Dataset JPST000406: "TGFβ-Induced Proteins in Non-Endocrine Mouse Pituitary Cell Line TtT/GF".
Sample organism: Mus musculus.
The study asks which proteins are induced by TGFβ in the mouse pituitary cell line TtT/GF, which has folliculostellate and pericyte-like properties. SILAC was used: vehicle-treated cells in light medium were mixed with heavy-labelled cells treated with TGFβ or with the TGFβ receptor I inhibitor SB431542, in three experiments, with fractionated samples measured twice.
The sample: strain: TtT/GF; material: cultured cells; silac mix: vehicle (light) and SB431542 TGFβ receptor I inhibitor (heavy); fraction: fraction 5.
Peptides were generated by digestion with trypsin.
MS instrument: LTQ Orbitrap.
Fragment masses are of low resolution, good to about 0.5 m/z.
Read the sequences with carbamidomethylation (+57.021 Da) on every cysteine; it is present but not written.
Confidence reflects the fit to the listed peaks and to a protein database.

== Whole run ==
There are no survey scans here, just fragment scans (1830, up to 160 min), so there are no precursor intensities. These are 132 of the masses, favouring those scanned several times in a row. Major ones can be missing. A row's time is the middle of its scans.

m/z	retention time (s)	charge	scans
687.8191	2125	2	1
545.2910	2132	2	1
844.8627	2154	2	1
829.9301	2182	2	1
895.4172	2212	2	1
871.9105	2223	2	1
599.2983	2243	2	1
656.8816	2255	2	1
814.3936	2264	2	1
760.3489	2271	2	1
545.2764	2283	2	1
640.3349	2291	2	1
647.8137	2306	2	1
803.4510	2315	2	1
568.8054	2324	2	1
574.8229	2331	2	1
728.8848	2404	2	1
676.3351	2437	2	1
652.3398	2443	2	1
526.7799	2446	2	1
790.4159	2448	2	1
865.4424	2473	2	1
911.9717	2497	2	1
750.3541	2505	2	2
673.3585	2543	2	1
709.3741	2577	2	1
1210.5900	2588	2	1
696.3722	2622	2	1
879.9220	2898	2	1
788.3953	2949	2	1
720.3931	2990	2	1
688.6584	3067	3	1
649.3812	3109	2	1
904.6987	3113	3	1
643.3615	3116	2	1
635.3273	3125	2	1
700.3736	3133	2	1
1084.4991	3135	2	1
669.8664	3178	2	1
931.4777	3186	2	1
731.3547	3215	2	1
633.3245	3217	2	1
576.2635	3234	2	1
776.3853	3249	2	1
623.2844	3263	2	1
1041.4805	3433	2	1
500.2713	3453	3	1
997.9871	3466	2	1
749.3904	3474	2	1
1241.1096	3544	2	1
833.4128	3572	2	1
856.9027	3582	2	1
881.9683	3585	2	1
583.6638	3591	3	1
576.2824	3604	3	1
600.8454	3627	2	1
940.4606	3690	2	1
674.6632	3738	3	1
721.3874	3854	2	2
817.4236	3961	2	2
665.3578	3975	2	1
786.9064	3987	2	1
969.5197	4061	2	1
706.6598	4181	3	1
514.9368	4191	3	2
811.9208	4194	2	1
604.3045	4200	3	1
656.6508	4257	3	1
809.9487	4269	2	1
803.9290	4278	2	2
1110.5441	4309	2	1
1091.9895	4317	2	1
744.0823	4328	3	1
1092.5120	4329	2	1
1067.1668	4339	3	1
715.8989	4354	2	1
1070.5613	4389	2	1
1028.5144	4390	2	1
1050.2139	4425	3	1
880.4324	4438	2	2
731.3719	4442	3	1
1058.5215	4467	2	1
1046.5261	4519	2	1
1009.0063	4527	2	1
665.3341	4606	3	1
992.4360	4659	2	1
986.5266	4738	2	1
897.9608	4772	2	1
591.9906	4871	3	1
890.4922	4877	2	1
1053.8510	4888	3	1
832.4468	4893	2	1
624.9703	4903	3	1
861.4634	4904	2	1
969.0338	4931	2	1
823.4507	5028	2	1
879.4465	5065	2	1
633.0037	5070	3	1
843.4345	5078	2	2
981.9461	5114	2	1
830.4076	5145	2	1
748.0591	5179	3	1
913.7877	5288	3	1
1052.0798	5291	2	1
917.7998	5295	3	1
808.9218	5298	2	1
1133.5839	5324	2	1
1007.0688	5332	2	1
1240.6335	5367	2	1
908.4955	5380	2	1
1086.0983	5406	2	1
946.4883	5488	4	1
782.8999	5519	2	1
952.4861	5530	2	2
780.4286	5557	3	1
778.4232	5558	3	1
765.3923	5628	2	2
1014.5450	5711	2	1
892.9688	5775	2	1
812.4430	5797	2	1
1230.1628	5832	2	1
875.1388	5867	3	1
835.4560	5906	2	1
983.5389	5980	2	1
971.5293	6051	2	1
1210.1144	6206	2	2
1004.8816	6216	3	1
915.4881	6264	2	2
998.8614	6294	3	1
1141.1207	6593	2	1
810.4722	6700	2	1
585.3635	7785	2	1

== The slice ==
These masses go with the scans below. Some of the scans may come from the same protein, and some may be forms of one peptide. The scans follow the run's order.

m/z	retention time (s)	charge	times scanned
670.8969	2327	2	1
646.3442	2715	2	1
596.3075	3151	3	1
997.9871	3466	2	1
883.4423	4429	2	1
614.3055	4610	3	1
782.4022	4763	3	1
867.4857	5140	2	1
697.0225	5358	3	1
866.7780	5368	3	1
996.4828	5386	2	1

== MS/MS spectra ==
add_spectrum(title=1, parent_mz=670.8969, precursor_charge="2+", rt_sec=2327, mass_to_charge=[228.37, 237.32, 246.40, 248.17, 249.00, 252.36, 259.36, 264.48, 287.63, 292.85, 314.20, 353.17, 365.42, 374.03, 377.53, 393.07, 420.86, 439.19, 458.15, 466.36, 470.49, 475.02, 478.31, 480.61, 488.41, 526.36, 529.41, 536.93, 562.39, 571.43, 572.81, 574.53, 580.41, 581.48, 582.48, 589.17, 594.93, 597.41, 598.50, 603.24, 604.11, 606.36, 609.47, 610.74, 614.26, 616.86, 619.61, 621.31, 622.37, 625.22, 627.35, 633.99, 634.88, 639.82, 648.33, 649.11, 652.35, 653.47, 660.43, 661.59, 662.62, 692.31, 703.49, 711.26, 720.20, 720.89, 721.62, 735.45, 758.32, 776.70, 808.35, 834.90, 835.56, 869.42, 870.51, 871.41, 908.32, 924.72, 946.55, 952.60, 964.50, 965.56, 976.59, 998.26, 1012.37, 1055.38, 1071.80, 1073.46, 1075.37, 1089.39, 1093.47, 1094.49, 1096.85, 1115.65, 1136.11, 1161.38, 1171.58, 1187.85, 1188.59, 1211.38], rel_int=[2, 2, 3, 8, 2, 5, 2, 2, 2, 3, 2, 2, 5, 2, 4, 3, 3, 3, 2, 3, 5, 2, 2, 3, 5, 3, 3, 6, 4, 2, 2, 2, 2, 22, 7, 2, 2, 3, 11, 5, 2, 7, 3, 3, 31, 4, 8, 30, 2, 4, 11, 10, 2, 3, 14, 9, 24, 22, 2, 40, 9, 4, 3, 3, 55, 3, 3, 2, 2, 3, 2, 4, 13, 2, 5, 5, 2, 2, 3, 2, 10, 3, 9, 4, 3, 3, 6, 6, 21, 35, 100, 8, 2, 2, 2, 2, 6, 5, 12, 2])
Marked peaks: y(3)+ 365.42; y(5)+ 606.36; y(6)+ 720.20; y(7)+ 835.56; y(8)+ 964.50; y(9)+ 1093.47; y(10)++ 614.26; b(2)+ 248.17; b(5)+ 621.31; b(8)+ 976.59; b(9)+ 1089.39; b(10)+ 1188.59; y(6)-NH3+ 703.49; y(8)-H2O+ 946.55; b(5)-H2O+ 603.24; b(10)-NH3+ 1171.58; prec-H2O++ 661.59; b(5)+ M+1 622.37; y(8)+ M+1 965.56; y(9)+ M+1 1094.49
Call: IK[Label:13C(6)]EEDNQLIVK[Label:13C(6)]
Match confidence: high
Protein: CD82 antigen (Cd82, P40237)

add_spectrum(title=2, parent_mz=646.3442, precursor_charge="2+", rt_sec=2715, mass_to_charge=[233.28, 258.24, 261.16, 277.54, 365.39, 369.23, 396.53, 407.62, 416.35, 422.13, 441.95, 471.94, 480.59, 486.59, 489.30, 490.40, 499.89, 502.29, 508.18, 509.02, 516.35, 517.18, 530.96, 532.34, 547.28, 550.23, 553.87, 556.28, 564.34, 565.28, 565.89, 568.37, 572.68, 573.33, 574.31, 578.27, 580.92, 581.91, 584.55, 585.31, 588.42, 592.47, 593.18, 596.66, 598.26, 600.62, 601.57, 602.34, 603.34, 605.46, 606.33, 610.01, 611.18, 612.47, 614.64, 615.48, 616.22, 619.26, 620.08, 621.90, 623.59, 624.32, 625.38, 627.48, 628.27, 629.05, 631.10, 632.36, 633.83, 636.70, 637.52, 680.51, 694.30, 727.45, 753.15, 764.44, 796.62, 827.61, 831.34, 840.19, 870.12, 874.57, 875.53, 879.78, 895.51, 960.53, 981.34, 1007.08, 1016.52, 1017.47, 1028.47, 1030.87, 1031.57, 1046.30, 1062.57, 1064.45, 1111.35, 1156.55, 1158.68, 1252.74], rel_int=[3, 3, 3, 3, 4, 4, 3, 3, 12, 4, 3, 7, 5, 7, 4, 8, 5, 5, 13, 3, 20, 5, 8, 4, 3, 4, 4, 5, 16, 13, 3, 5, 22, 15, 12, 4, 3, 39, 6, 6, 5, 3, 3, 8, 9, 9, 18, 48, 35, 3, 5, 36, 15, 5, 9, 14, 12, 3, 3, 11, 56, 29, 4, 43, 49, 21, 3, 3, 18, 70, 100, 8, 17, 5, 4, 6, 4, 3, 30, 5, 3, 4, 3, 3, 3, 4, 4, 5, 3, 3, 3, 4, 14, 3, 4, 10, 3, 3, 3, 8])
Marked peaks: y(3)+ 365.39; y(6)+ 694.30; y(7)+ 831.34; y(7)++ 416.35; y(8)+ 960.53; y(9)+ 1031.57; y(9)++ 516.35; y(10)++ 572.68; b(2)+ 261.16; b(5)+ 598.26; b(6)+ 727.45; b(10)+ 1111.35; y(5)-H2O+ 547.28; prec-H2O++ 637.52
Call: FLAEHEAEALR[Label:13C(6)]
Match confidence: high
Protein: Nesprin-1 (Syne1, Q6ZWR6)

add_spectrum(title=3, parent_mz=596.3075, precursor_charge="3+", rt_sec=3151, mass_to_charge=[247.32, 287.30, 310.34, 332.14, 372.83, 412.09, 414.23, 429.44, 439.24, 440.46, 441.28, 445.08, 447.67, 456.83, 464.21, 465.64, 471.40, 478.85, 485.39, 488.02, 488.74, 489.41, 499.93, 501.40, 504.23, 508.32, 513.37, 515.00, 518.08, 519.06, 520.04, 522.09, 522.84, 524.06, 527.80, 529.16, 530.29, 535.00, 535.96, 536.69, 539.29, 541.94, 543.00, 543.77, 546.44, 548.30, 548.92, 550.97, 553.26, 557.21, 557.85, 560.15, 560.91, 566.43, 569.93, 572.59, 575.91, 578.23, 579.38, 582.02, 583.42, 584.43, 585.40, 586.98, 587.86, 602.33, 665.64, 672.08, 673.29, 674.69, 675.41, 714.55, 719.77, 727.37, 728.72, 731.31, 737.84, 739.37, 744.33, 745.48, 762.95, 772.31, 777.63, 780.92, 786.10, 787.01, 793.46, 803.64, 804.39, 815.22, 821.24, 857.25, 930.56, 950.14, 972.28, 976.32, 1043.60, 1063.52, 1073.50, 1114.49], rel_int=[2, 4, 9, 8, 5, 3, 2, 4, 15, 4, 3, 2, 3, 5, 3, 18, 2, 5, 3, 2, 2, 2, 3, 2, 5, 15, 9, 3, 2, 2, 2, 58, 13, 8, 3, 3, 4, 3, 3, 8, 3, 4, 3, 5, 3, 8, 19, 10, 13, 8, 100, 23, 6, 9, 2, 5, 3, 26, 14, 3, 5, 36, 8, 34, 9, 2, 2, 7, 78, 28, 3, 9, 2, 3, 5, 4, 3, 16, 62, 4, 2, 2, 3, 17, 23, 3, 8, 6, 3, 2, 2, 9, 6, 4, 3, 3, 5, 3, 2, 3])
Marked peaks: y(2)+ 310.34; y(3)+ 439.24; y(5)+ 673.29; y(6)+ 744.33; y(9)+ 1073.50; b(8)++ 465.64; b(9)+ 1043.60; b(9)++ 522.09; b(10)+ 1114.49; b(10)++ 557.85; b(12)++ 674.69; b(13)++ 739.37; b(9)-H2O++ 513.37; b(10)-H2O++ 548.92; b(11)-H2O++ 584.43; y(6)+ M+1 745.48
Call: K[Label:13C(6)]HEAIETDIAAYEER[Label:13C(6)]
Match confidence: high
Protein: Spectrin beta chain, non-erythrocytic 1 (Sptbn1, Q62261)

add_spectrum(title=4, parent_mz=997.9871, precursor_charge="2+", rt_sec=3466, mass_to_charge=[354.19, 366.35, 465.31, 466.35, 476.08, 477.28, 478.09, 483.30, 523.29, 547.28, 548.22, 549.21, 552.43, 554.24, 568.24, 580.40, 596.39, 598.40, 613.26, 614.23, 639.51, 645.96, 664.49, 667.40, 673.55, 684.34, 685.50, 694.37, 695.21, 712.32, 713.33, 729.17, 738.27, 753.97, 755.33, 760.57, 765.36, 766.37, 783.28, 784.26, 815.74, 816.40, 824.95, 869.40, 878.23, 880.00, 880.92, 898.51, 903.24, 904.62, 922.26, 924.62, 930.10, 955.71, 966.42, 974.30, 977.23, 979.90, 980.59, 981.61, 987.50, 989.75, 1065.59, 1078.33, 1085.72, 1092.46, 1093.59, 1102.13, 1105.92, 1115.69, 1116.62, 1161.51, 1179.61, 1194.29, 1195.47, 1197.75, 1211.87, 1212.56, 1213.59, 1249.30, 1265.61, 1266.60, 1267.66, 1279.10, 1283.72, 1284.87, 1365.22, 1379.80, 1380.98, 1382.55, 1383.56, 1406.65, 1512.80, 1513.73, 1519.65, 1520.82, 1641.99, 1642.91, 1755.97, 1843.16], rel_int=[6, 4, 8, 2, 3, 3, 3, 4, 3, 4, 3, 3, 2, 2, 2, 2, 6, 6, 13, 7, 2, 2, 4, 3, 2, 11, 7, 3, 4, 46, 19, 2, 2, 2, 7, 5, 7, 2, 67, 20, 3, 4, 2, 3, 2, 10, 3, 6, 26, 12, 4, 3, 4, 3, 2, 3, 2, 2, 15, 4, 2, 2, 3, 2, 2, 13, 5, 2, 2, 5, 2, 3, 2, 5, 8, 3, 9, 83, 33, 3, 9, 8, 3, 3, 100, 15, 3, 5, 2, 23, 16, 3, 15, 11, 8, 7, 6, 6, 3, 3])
Marked peaks: y(3)+ 354.19; y(4)+ 483.30; y(6)+ 729.17; y(7)+ 816.40; y(8)+ 903.24; y(11)+ 1212.56; y(12)+ 1283.72; y(13)+ 1382.55; y(14)+ 1519.65; b(4)+ 476.08; b(5)+ 613.26; b(6)+ 712.32; b(7)+ 783.28; b(10)+ 1092.46; b(11)+ 1179.61; b(14)+ 1512.80; y(11)-NH3+ 1195.47; y(12)-H2O+ 1265.61; y(16)-H2O++ 880.00; b(6)-H2O+ 694.37; b(6)-NH3+ 695.21; b(7)-H2O+ 765.36; b(11)-H2O+ 1161.51; a(6)+ 684.34; a(7)+ 755.33; b(5)+ M+1 614.23; b(6)+ M+1 713.33; b(7)+ M+1 784.26; b(10)+ M+1 1093.59; y(11)+ M+1 1213.59; y(12)+ M+1 1284.87; y(13)+ M+1 1383.56; b(14)+ M+1 1513.73; y(14)+ M+1 1520.82
Call: FAQEHVAPLVSSMDENSK[Label:13C(6)]
Match confidence: high
Protein: Short/branched chain specific acyl-CoA dehydrogenase, mitochondrial (Acadsb, Q9DBL1)

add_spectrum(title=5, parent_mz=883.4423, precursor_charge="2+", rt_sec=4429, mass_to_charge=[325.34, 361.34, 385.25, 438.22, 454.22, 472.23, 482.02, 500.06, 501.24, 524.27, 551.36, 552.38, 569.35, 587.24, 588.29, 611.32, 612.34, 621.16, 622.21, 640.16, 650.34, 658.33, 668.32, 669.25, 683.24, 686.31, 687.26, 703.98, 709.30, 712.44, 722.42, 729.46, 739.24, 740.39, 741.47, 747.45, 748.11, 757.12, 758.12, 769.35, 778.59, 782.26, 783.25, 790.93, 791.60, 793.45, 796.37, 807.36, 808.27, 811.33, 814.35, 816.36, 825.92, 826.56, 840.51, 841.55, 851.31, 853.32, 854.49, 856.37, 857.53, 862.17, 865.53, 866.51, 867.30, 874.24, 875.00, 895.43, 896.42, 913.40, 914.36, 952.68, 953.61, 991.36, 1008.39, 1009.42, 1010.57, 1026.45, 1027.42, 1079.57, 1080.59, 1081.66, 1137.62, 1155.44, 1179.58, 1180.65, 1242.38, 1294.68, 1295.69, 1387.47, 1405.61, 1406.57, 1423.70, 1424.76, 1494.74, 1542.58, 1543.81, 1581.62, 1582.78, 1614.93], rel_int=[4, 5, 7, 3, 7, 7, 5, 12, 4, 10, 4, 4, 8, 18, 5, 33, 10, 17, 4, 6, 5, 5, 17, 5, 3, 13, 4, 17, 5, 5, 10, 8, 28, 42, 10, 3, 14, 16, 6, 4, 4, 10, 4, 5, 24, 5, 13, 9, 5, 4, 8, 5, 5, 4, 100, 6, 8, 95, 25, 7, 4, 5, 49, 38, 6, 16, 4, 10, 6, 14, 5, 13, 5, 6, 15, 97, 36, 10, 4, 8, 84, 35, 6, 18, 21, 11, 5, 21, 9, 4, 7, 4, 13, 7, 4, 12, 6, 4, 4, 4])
Marked peaks: y(3)+ 361.34; y(4)+ 524.27; y(5)+ 611.32; y(6)+ 740.39; y(7)+ 853.32; y(8)+ 952.68; y(9)+ 1009.42; y(10)+ 1080.59; y(11)+ 1179.58; y(12)+ 1294.68; y(13)+ 1423.70; y(13)++ 712.44; y(14)+ 1494.74; y(14)++ 748.11; y(15)++ 791.60; b(5)+ 472.23; b(6)+ 587.24; b(7)+ 686.31; b(9)+ 814.35; b(10)+ 913.40; b(11)+ 1026.45; b(12)+ 1155.44; b(14)+ 1405.61; b(15)+ 1542.58; b(16)++ 807.36; y(6)-H2O+ 722.42; b(5)-H2O+ 454.22; b(7)-H2O+ 668.32; b(8)-H2O+ 739.24; b(9)-H2O+ 796.37; b(10)-H2O+ 895.43; b(11)-H2O+ 1008.39; b(12)-H2O+ 1137.62; a(7)+ 658.33; prec-H2O++ 874.24; b(6)+ M+1 588.29; y(5)+ M+1 612.34; b(7)+ M+1 687.26; y(6)+ M+1 741.47; y(7)+ M+1 854.49; b(10)-H2O+ M+1 896.42; b(10)+ M+1 914.36; y(8)+ M+1 953.61; y(9)+ M+1 1010.57; b(11)+ M+1 1027.42; y(10)+ M+1 1081.66; y(11)+ M+1 1180.65; y(12)+ M+1 1295.69; y(13)+ M+1 1424.76
Call: SPSAEDVAGVLESYHAK[Label:13C(6)]
Match confidence: high
Protein: 3-hydroxyisobutyryl-CoA hydrolase, mitochondrial (Hibch, Q8QZS1)

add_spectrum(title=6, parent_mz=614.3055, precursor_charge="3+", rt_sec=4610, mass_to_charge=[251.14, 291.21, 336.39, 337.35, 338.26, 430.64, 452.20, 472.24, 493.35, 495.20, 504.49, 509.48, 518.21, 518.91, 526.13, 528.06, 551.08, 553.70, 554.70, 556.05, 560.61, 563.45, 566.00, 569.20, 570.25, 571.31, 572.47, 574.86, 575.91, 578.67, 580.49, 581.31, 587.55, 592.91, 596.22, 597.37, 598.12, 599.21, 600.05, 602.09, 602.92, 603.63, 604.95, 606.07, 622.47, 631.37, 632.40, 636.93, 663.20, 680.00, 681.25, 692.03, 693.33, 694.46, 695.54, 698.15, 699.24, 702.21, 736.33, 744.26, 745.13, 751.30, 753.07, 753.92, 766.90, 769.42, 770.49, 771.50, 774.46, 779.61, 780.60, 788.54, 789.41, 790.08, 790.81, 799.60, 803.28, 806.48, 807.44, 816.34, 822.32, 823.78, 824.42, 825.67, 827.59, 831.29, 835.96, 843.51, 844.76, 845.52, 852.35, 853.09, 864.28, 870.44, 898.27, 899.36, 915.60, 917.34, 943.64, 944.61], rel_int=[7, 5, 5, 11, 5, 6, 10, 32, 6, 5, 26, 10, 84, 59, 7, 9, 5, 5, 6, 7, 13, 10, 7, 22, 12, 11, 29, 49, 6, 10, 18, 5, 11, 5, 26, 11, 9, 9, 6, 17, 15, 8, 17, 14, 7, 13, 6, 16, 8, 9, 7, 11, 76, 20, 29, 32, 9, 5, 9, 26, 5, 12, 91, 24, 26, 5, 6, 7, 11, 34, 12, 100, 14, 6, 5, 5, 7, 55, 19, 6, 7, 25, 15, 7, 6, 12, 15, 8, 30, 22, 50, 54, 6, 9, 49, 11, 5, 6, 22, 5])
Marked peaks: y(3)+ 337.35; y(4)+ 452.20; y(6)+ 693.33; y(7)+ 806.48; y(8)++ 472.24; y(10)++ 572.47; y(11)++ 636.93; y(13)++ 766.90; y(14)++ 823.78; y(15)++ 852.35; b(5)+ 569.20; b(6)+ 698.15; b(8)+ 898.27; b(9)++ 518.21; b(10)++ 574.86; b(11)++ 631.37; b(12)++ 695.54; b(13)++ 753.07; b(14)++ 788.54; b(15)++ 844.76; b(15)-H2O++ 835.96; y(6)+ M+1 694.46; b(6)+ M+1 699.24; y(7)+ M+1 807.44; b(8)+ M+1 899.36
Call: HGNMEEAEHLLQDAIK[Label:13C(6)]
Match confidence: high
Protein: Pre-mRNA-processing factor 39 (Prpf39, Q8K2Z2)

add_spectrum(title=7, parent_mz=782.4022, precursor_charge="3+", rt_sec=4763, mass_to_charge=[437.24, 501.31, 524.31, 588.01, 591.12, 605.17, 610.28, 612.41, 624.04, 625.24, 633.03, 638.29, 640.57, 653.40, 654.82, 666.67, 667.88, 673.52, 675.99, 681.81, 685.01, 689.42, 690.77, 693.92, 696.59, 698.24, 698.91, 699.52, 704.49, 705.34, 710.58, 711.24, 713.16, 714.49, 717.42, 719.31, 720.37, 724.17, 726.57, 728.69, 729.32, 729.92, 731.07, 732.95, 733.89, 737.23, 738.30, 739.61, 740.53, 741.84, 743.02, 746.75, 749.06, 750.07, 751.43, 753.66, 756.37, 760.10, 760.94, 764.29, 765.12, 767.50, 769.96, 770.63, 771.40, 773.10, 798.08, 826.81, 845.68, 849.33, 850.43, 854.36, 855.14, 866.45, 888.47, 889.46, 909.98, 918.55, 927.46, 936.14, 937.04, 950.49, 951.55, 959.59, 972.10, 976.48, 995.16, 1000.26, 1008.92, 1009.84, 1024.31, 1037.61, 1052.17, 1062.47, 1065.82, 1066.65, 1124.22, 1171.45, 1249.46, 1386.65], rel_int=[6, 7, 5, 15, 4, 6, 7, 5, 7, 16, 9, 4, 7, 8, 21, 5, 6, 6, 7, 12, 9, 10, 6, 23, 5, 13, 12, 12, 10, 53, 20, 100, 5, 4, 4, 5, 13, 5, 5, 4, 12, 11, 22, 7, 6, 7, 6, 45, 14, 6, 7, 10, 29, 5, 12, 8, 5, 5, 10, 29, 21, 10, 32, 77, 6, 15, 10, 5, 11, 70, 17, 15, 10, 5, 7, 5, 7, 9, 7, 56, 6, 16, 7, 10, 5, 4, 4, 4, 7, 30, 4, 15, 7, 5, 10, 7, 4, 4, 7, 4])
Marked peaks: y(4)+ 524.31; y(5)+ 653.40; y(7)+ 849.33; y(8)+ 950.49; y(9)+ 1037.61; y(10)++ 588.01; y(12)+ 1386.65; y(12)++ 693.92; y(13)++ 729.32; y(14)++ 798.08; y(15)++ 854.36; y(16)++ 936.14; y(17)++ 1009.84; y(18)+++ 711.24; b(5)+ 638.29; b(6)+ 751.43; b(7)+ 888.47; b(8)+ 959.59; b(10)+ 1171.45; b(11)++ 654.82; b(12)++ 698.24; b(13)++ 749.06; b(12)-H2O++ 689.42; y(12)-H2O++ or b(18)+++ 685.01; y(7)+ M+1 850.43; b(7)+ M+1 889.46; y(8)+ M+1 951.55
Call: VDLFYLHAPDHSTPVEETLR[Label:13C(6)]
Match confidence: high
Protein: Aflatoxin B1 aldehyde reductase member 2 (Akr7a2, Q8CG76)

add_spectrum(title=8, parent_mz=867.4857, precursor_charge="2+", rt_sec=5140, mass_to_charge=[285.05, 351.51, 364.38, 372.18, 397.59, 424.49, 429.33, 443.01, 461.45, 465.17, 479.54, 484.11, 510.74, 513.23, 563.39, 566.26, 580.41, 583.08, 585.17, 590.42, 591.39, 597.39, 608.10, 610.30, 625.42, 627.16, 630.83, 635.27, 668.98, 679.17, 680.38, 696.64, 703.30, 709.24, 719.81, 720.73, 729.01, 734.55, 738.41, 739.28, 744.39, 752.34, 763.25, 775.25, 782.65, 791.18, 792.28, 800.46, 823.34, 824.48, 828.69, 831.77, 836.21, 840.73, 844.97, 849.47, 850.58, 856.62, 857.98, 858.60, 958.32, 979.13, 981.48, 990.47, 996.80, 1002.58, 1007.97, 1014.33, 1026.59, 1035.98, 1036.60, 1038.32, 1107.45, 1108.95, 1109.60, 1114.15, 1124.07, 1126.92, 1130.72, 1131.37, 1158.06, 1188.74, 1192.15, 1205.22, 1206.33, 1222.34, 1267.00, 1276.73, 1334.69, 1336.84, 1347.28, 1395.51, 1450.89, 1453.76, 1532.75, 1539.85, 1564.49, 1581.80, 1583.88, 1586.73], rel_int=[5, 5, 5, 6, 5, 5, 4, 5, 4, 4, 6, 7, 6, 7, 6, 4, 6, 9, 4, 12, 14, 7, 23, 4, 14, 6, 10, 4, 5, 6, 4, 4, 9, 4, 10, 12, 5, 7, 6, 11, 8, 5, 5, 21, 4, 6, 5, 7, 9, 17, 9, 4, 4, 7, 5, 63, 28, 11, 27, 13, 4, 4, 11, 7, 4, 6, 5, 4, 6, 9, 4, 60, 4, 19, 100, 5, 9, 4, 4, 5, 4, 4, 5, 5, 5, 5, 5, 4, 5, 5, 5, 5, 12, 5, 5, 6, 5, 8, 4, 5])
Marked peaks: y(5)+ 610.30; y(6)+ 739.28; y(8)+ 981.48; y(9)+ 1038.32; y(10)+ 1109.60; y(12)+ 1336.84; y(13)+ 1450.89; b(6)+ 625.42; b(15)+ 1581.80; y(14)-NH3+ 1532.75; b(9)-NH3+ 849.47; a(6)+ 597.39; prec-H2O++ 858.60; b(9)-NH3+ M+1 850.58
Call: LAVNNIAGIEEVNMIK[Label:13C(6)]
Match confidence: high
Protein: Transcription factor BTF3 homolog 4 (Btf3l4, Q9CQH7)

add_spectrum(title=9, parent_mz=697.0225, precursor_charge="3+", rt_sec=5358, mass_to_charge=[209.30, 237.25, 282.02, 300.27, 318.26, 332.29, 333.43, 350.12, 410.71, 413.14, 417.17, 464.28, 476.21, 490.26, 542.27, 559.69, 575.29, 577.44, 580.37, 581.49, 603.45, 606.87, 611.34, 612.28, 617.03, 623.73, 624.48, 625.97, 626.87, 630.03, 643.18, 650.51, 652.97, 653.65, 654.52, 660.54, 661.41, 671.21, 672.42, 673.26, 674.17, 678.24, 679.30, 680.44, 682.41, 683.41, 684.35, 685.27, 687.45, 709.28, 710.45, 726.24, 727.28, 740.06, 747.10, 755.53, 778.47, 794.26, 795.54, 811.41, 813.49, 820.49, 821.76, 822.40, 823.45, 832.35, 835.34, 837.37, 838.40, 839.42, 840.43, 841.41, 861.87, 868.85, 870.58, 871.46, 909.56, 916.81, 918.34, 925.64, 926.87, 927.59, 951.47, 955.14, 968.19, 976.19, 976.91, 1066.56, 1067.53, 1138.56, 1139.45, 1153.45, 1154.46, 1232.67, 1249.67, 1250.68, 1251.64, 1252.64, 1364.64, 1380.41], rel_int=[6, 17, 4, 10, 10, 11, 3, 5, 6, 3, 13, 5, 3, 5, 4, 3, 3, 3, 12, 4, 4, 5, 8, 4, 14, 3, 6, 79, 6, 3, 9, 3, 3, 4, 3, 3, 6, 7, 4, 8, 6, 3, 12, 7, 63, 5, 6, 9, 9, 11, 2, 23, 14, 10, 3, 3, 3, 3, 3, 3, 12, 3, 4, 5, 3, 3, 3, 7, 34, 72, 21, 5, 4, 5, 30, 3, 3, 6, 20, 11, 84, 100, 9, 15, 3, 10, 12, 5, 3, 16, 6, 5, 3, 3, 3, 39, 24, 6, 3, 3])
Marked peaks: y(2)+ 318.26; y(3)+ 417.17; y(4)+ 580.37; y(5)+ 709.28; y(6)+ 838.40; y(7)+ 951.47; y(8)+ 1066.56; y(9)+ 1153.45; y(9)++ 577.44; y(10)+ 1250.68; y(10)++ 625.97; y(11)++ 682.41; y(12)++ 740.06; y(13)++ 813.49; y(14)++ 870.58; y(15)++ 926.87; y(16)++ 976.91; b(2)+ 237.25; b(3)+ 350.12; b(4)+ 464.28; b(5)+ 611.34; b(6)+ 726.24; b(7)+ 839.42; b(10)+ 1138.56; b(13)++ 755.53; b(16)++ 955.14; y(2)-H2O+ 300.27; y(6)-H2O+ 820.49; b(3)-H2O+ 332.29; b(7)-NH3+ 822.40; y(4)+ M+1 581.49; y(5)+ M+1 710.45; b(6)+ M+1 727.28; b(7)+ M+1 840.43; y(8)+ M+1 1067.53; b(10)+ M+1 1139.45; y(9)+ M+1 1154.46
Call: HVINFDLPSDIEEYVHR[Label:13C(6)]
Match confidence: high
Protein: ATP-dependent RNA helicase DDX3X (Ddx3x, Q62167) (or a close relative)

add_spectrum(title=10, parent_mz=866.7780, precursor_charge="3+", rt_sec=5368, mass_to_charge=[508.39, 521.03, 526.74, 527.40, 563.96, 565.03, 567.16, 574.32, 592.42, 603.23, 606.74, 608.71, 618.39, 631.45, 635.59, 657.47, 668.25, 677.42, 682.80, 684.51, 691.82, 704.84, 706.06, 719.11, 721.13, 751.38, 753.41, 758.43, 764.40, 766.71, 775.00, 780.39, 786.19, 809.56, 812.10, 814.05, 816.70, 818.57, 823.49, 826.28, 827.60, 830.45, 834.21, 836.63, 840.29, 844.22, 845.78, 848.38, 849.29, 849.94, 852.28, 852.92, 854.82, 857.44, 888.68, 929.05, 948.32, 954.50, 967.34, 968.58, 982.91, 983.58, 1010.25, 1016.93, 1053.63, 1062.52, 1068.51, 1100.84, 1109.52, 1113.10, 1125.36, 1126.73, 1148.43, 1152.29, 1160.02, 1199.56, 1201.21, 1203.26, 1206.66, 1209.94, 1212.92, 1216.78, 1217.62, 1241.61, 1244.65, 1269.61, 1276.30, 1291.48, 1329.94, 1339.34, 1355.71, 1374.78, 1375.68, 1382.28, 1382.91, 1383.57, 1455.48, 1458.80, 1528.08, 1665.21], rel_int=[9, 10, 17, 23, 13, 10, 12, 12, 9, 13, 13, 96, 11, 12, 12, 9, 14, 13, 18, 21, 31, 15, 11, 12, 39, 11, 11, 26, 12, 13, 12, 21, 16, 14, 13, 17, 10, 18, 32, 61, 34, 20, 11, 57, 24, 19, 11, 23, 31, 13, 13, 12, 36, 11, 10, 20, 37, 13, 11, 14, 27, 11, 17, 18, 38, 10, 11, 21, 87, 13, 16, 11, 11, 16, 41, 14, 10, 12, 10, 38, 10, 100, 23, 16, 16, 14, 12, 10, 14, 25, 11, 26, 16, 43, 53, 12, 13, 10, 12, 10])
Marked peaks: y(9)+ 1062.52; y(11)+ 1216.78; y(12)+ 1329.94; y(13)+ 1458.80; b(9)+ 954.50; b(10)+ 1053.63; b(10)++ 527.40; b(12)+ 1269.61; b(12)++ 635.59; b(13)+ 1382.91; b(13)++ 691.82; b(16)++ 826.28; b(19)++ 967.34; b(20)++ 1016.93; b(21)++ 1109.52; b(22)++ 1160.02; b(23)++ 1209.94; y(11)+ M+1 1217.62
Call: HGLEVSEMAVSELPGNPNAVWTVR[Label:13C(6)]
Match confidence: high
Protein: Splicing factor 3B subunit 3 (Sf3b3, Q921M3)

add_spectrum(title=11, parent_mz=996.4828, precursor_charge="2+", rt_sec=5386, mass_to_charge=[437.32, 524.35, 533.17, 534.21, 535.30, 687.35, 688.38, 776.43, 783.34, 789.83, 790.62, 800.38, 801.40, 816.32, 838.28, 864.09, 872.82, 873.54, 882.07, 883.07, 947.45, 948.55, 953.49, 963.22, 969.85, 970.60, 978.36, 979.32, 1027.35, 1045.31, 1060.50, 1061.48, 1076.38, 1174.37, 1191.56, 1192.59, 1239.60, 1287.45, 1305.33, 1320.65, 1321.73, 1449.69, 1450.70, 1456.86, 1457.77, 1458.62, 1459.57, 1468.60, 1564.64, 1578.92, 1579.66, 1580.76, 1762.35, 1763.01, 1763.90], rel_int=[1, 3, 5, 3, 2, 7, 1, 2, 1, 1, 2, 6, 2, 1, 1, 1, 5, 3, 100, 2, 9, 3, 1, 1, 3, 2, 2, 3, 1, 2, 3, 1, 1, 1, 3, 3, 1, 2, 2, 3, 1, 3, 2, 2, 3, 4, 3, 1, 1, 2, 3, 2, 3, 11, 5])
Marked peaks: y(4)+ 524.35; y(5)+ 687.35; y(6)+ 800.38; y(7)+ 947.45; y(8)+ 1060.50; y(9)+ 1191.56; y(10)+ 1320.65; y(11)+ 1449.69; y(14)+ 1763.01; y(14)++ 882.07; b(12)+ 1468.60; b(9)-H2O+ 1027.35; y(5)+ M+1 688.38; y(7)+ M+1 948.55; y(8)+ M+1 1061.48; y(10)+ M+1 1321.73; y(14)+ M+1 1763.90
Call: TQPTDEEMLFIYSHFK[Label:13C(6)]
Match confidence: high
Protein: Acyl-CoA-binding protein (Dbi, P31786)

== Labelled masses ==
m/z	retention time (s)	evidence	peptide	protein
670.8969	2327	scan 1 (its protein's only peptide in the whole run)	IK[Label:13C(6)]EEDNQLIVK[Label:13C(6)]	Cd82 (rests on one peptide)
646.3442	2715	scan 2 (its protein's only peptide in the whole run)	FLAEHEAEALR[Label:13C(6)]	Syne1 (rests on one peptide)
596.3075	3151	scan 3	K[Label:13C(6)]HEAIETDIAAYEER[Label:13C(6)]	Sptbn1
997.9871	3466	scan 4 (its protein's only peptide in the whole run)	FAQEHVAPLVSSMDENSK[Label:13C(6)]	Acadsb (rests on one peptide)
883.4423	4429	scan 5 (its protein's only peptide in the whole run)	SPSAEDVAGVLESYHAK[Label:13C(6)]	Hibch (rests on one peptide)
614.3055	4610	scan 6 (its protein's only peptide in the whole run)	HGNMEEAEHLLQDAIK[Label:13C(6)]	Prpf39 (rests on one peptide)
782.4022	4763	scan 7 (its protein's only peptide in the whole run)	VDLFYLHAPDHSTPVEETLR[Label:13C(6)]	Akr7a2 (rests on one peptide)
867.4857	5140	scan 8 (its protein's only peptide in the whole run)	LAVNNIAGIEEVNMIK[Label:13C(6)]	Btf3l4 (rests on one peptide)
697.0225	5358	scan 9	HVINFDLPSDIEEYVHR[Label:13C(6)]	Ddx3x (or a close relative)
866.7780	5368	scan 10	HGLEVSEMAVSELPGNPNAVWTVR[Label:13C(6)]	Sf3b3
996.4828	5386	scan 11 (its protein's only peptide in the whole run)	TQPTDEEMLFIYSHFK[Label:13C(6)]	Dbi (rests on one peptide)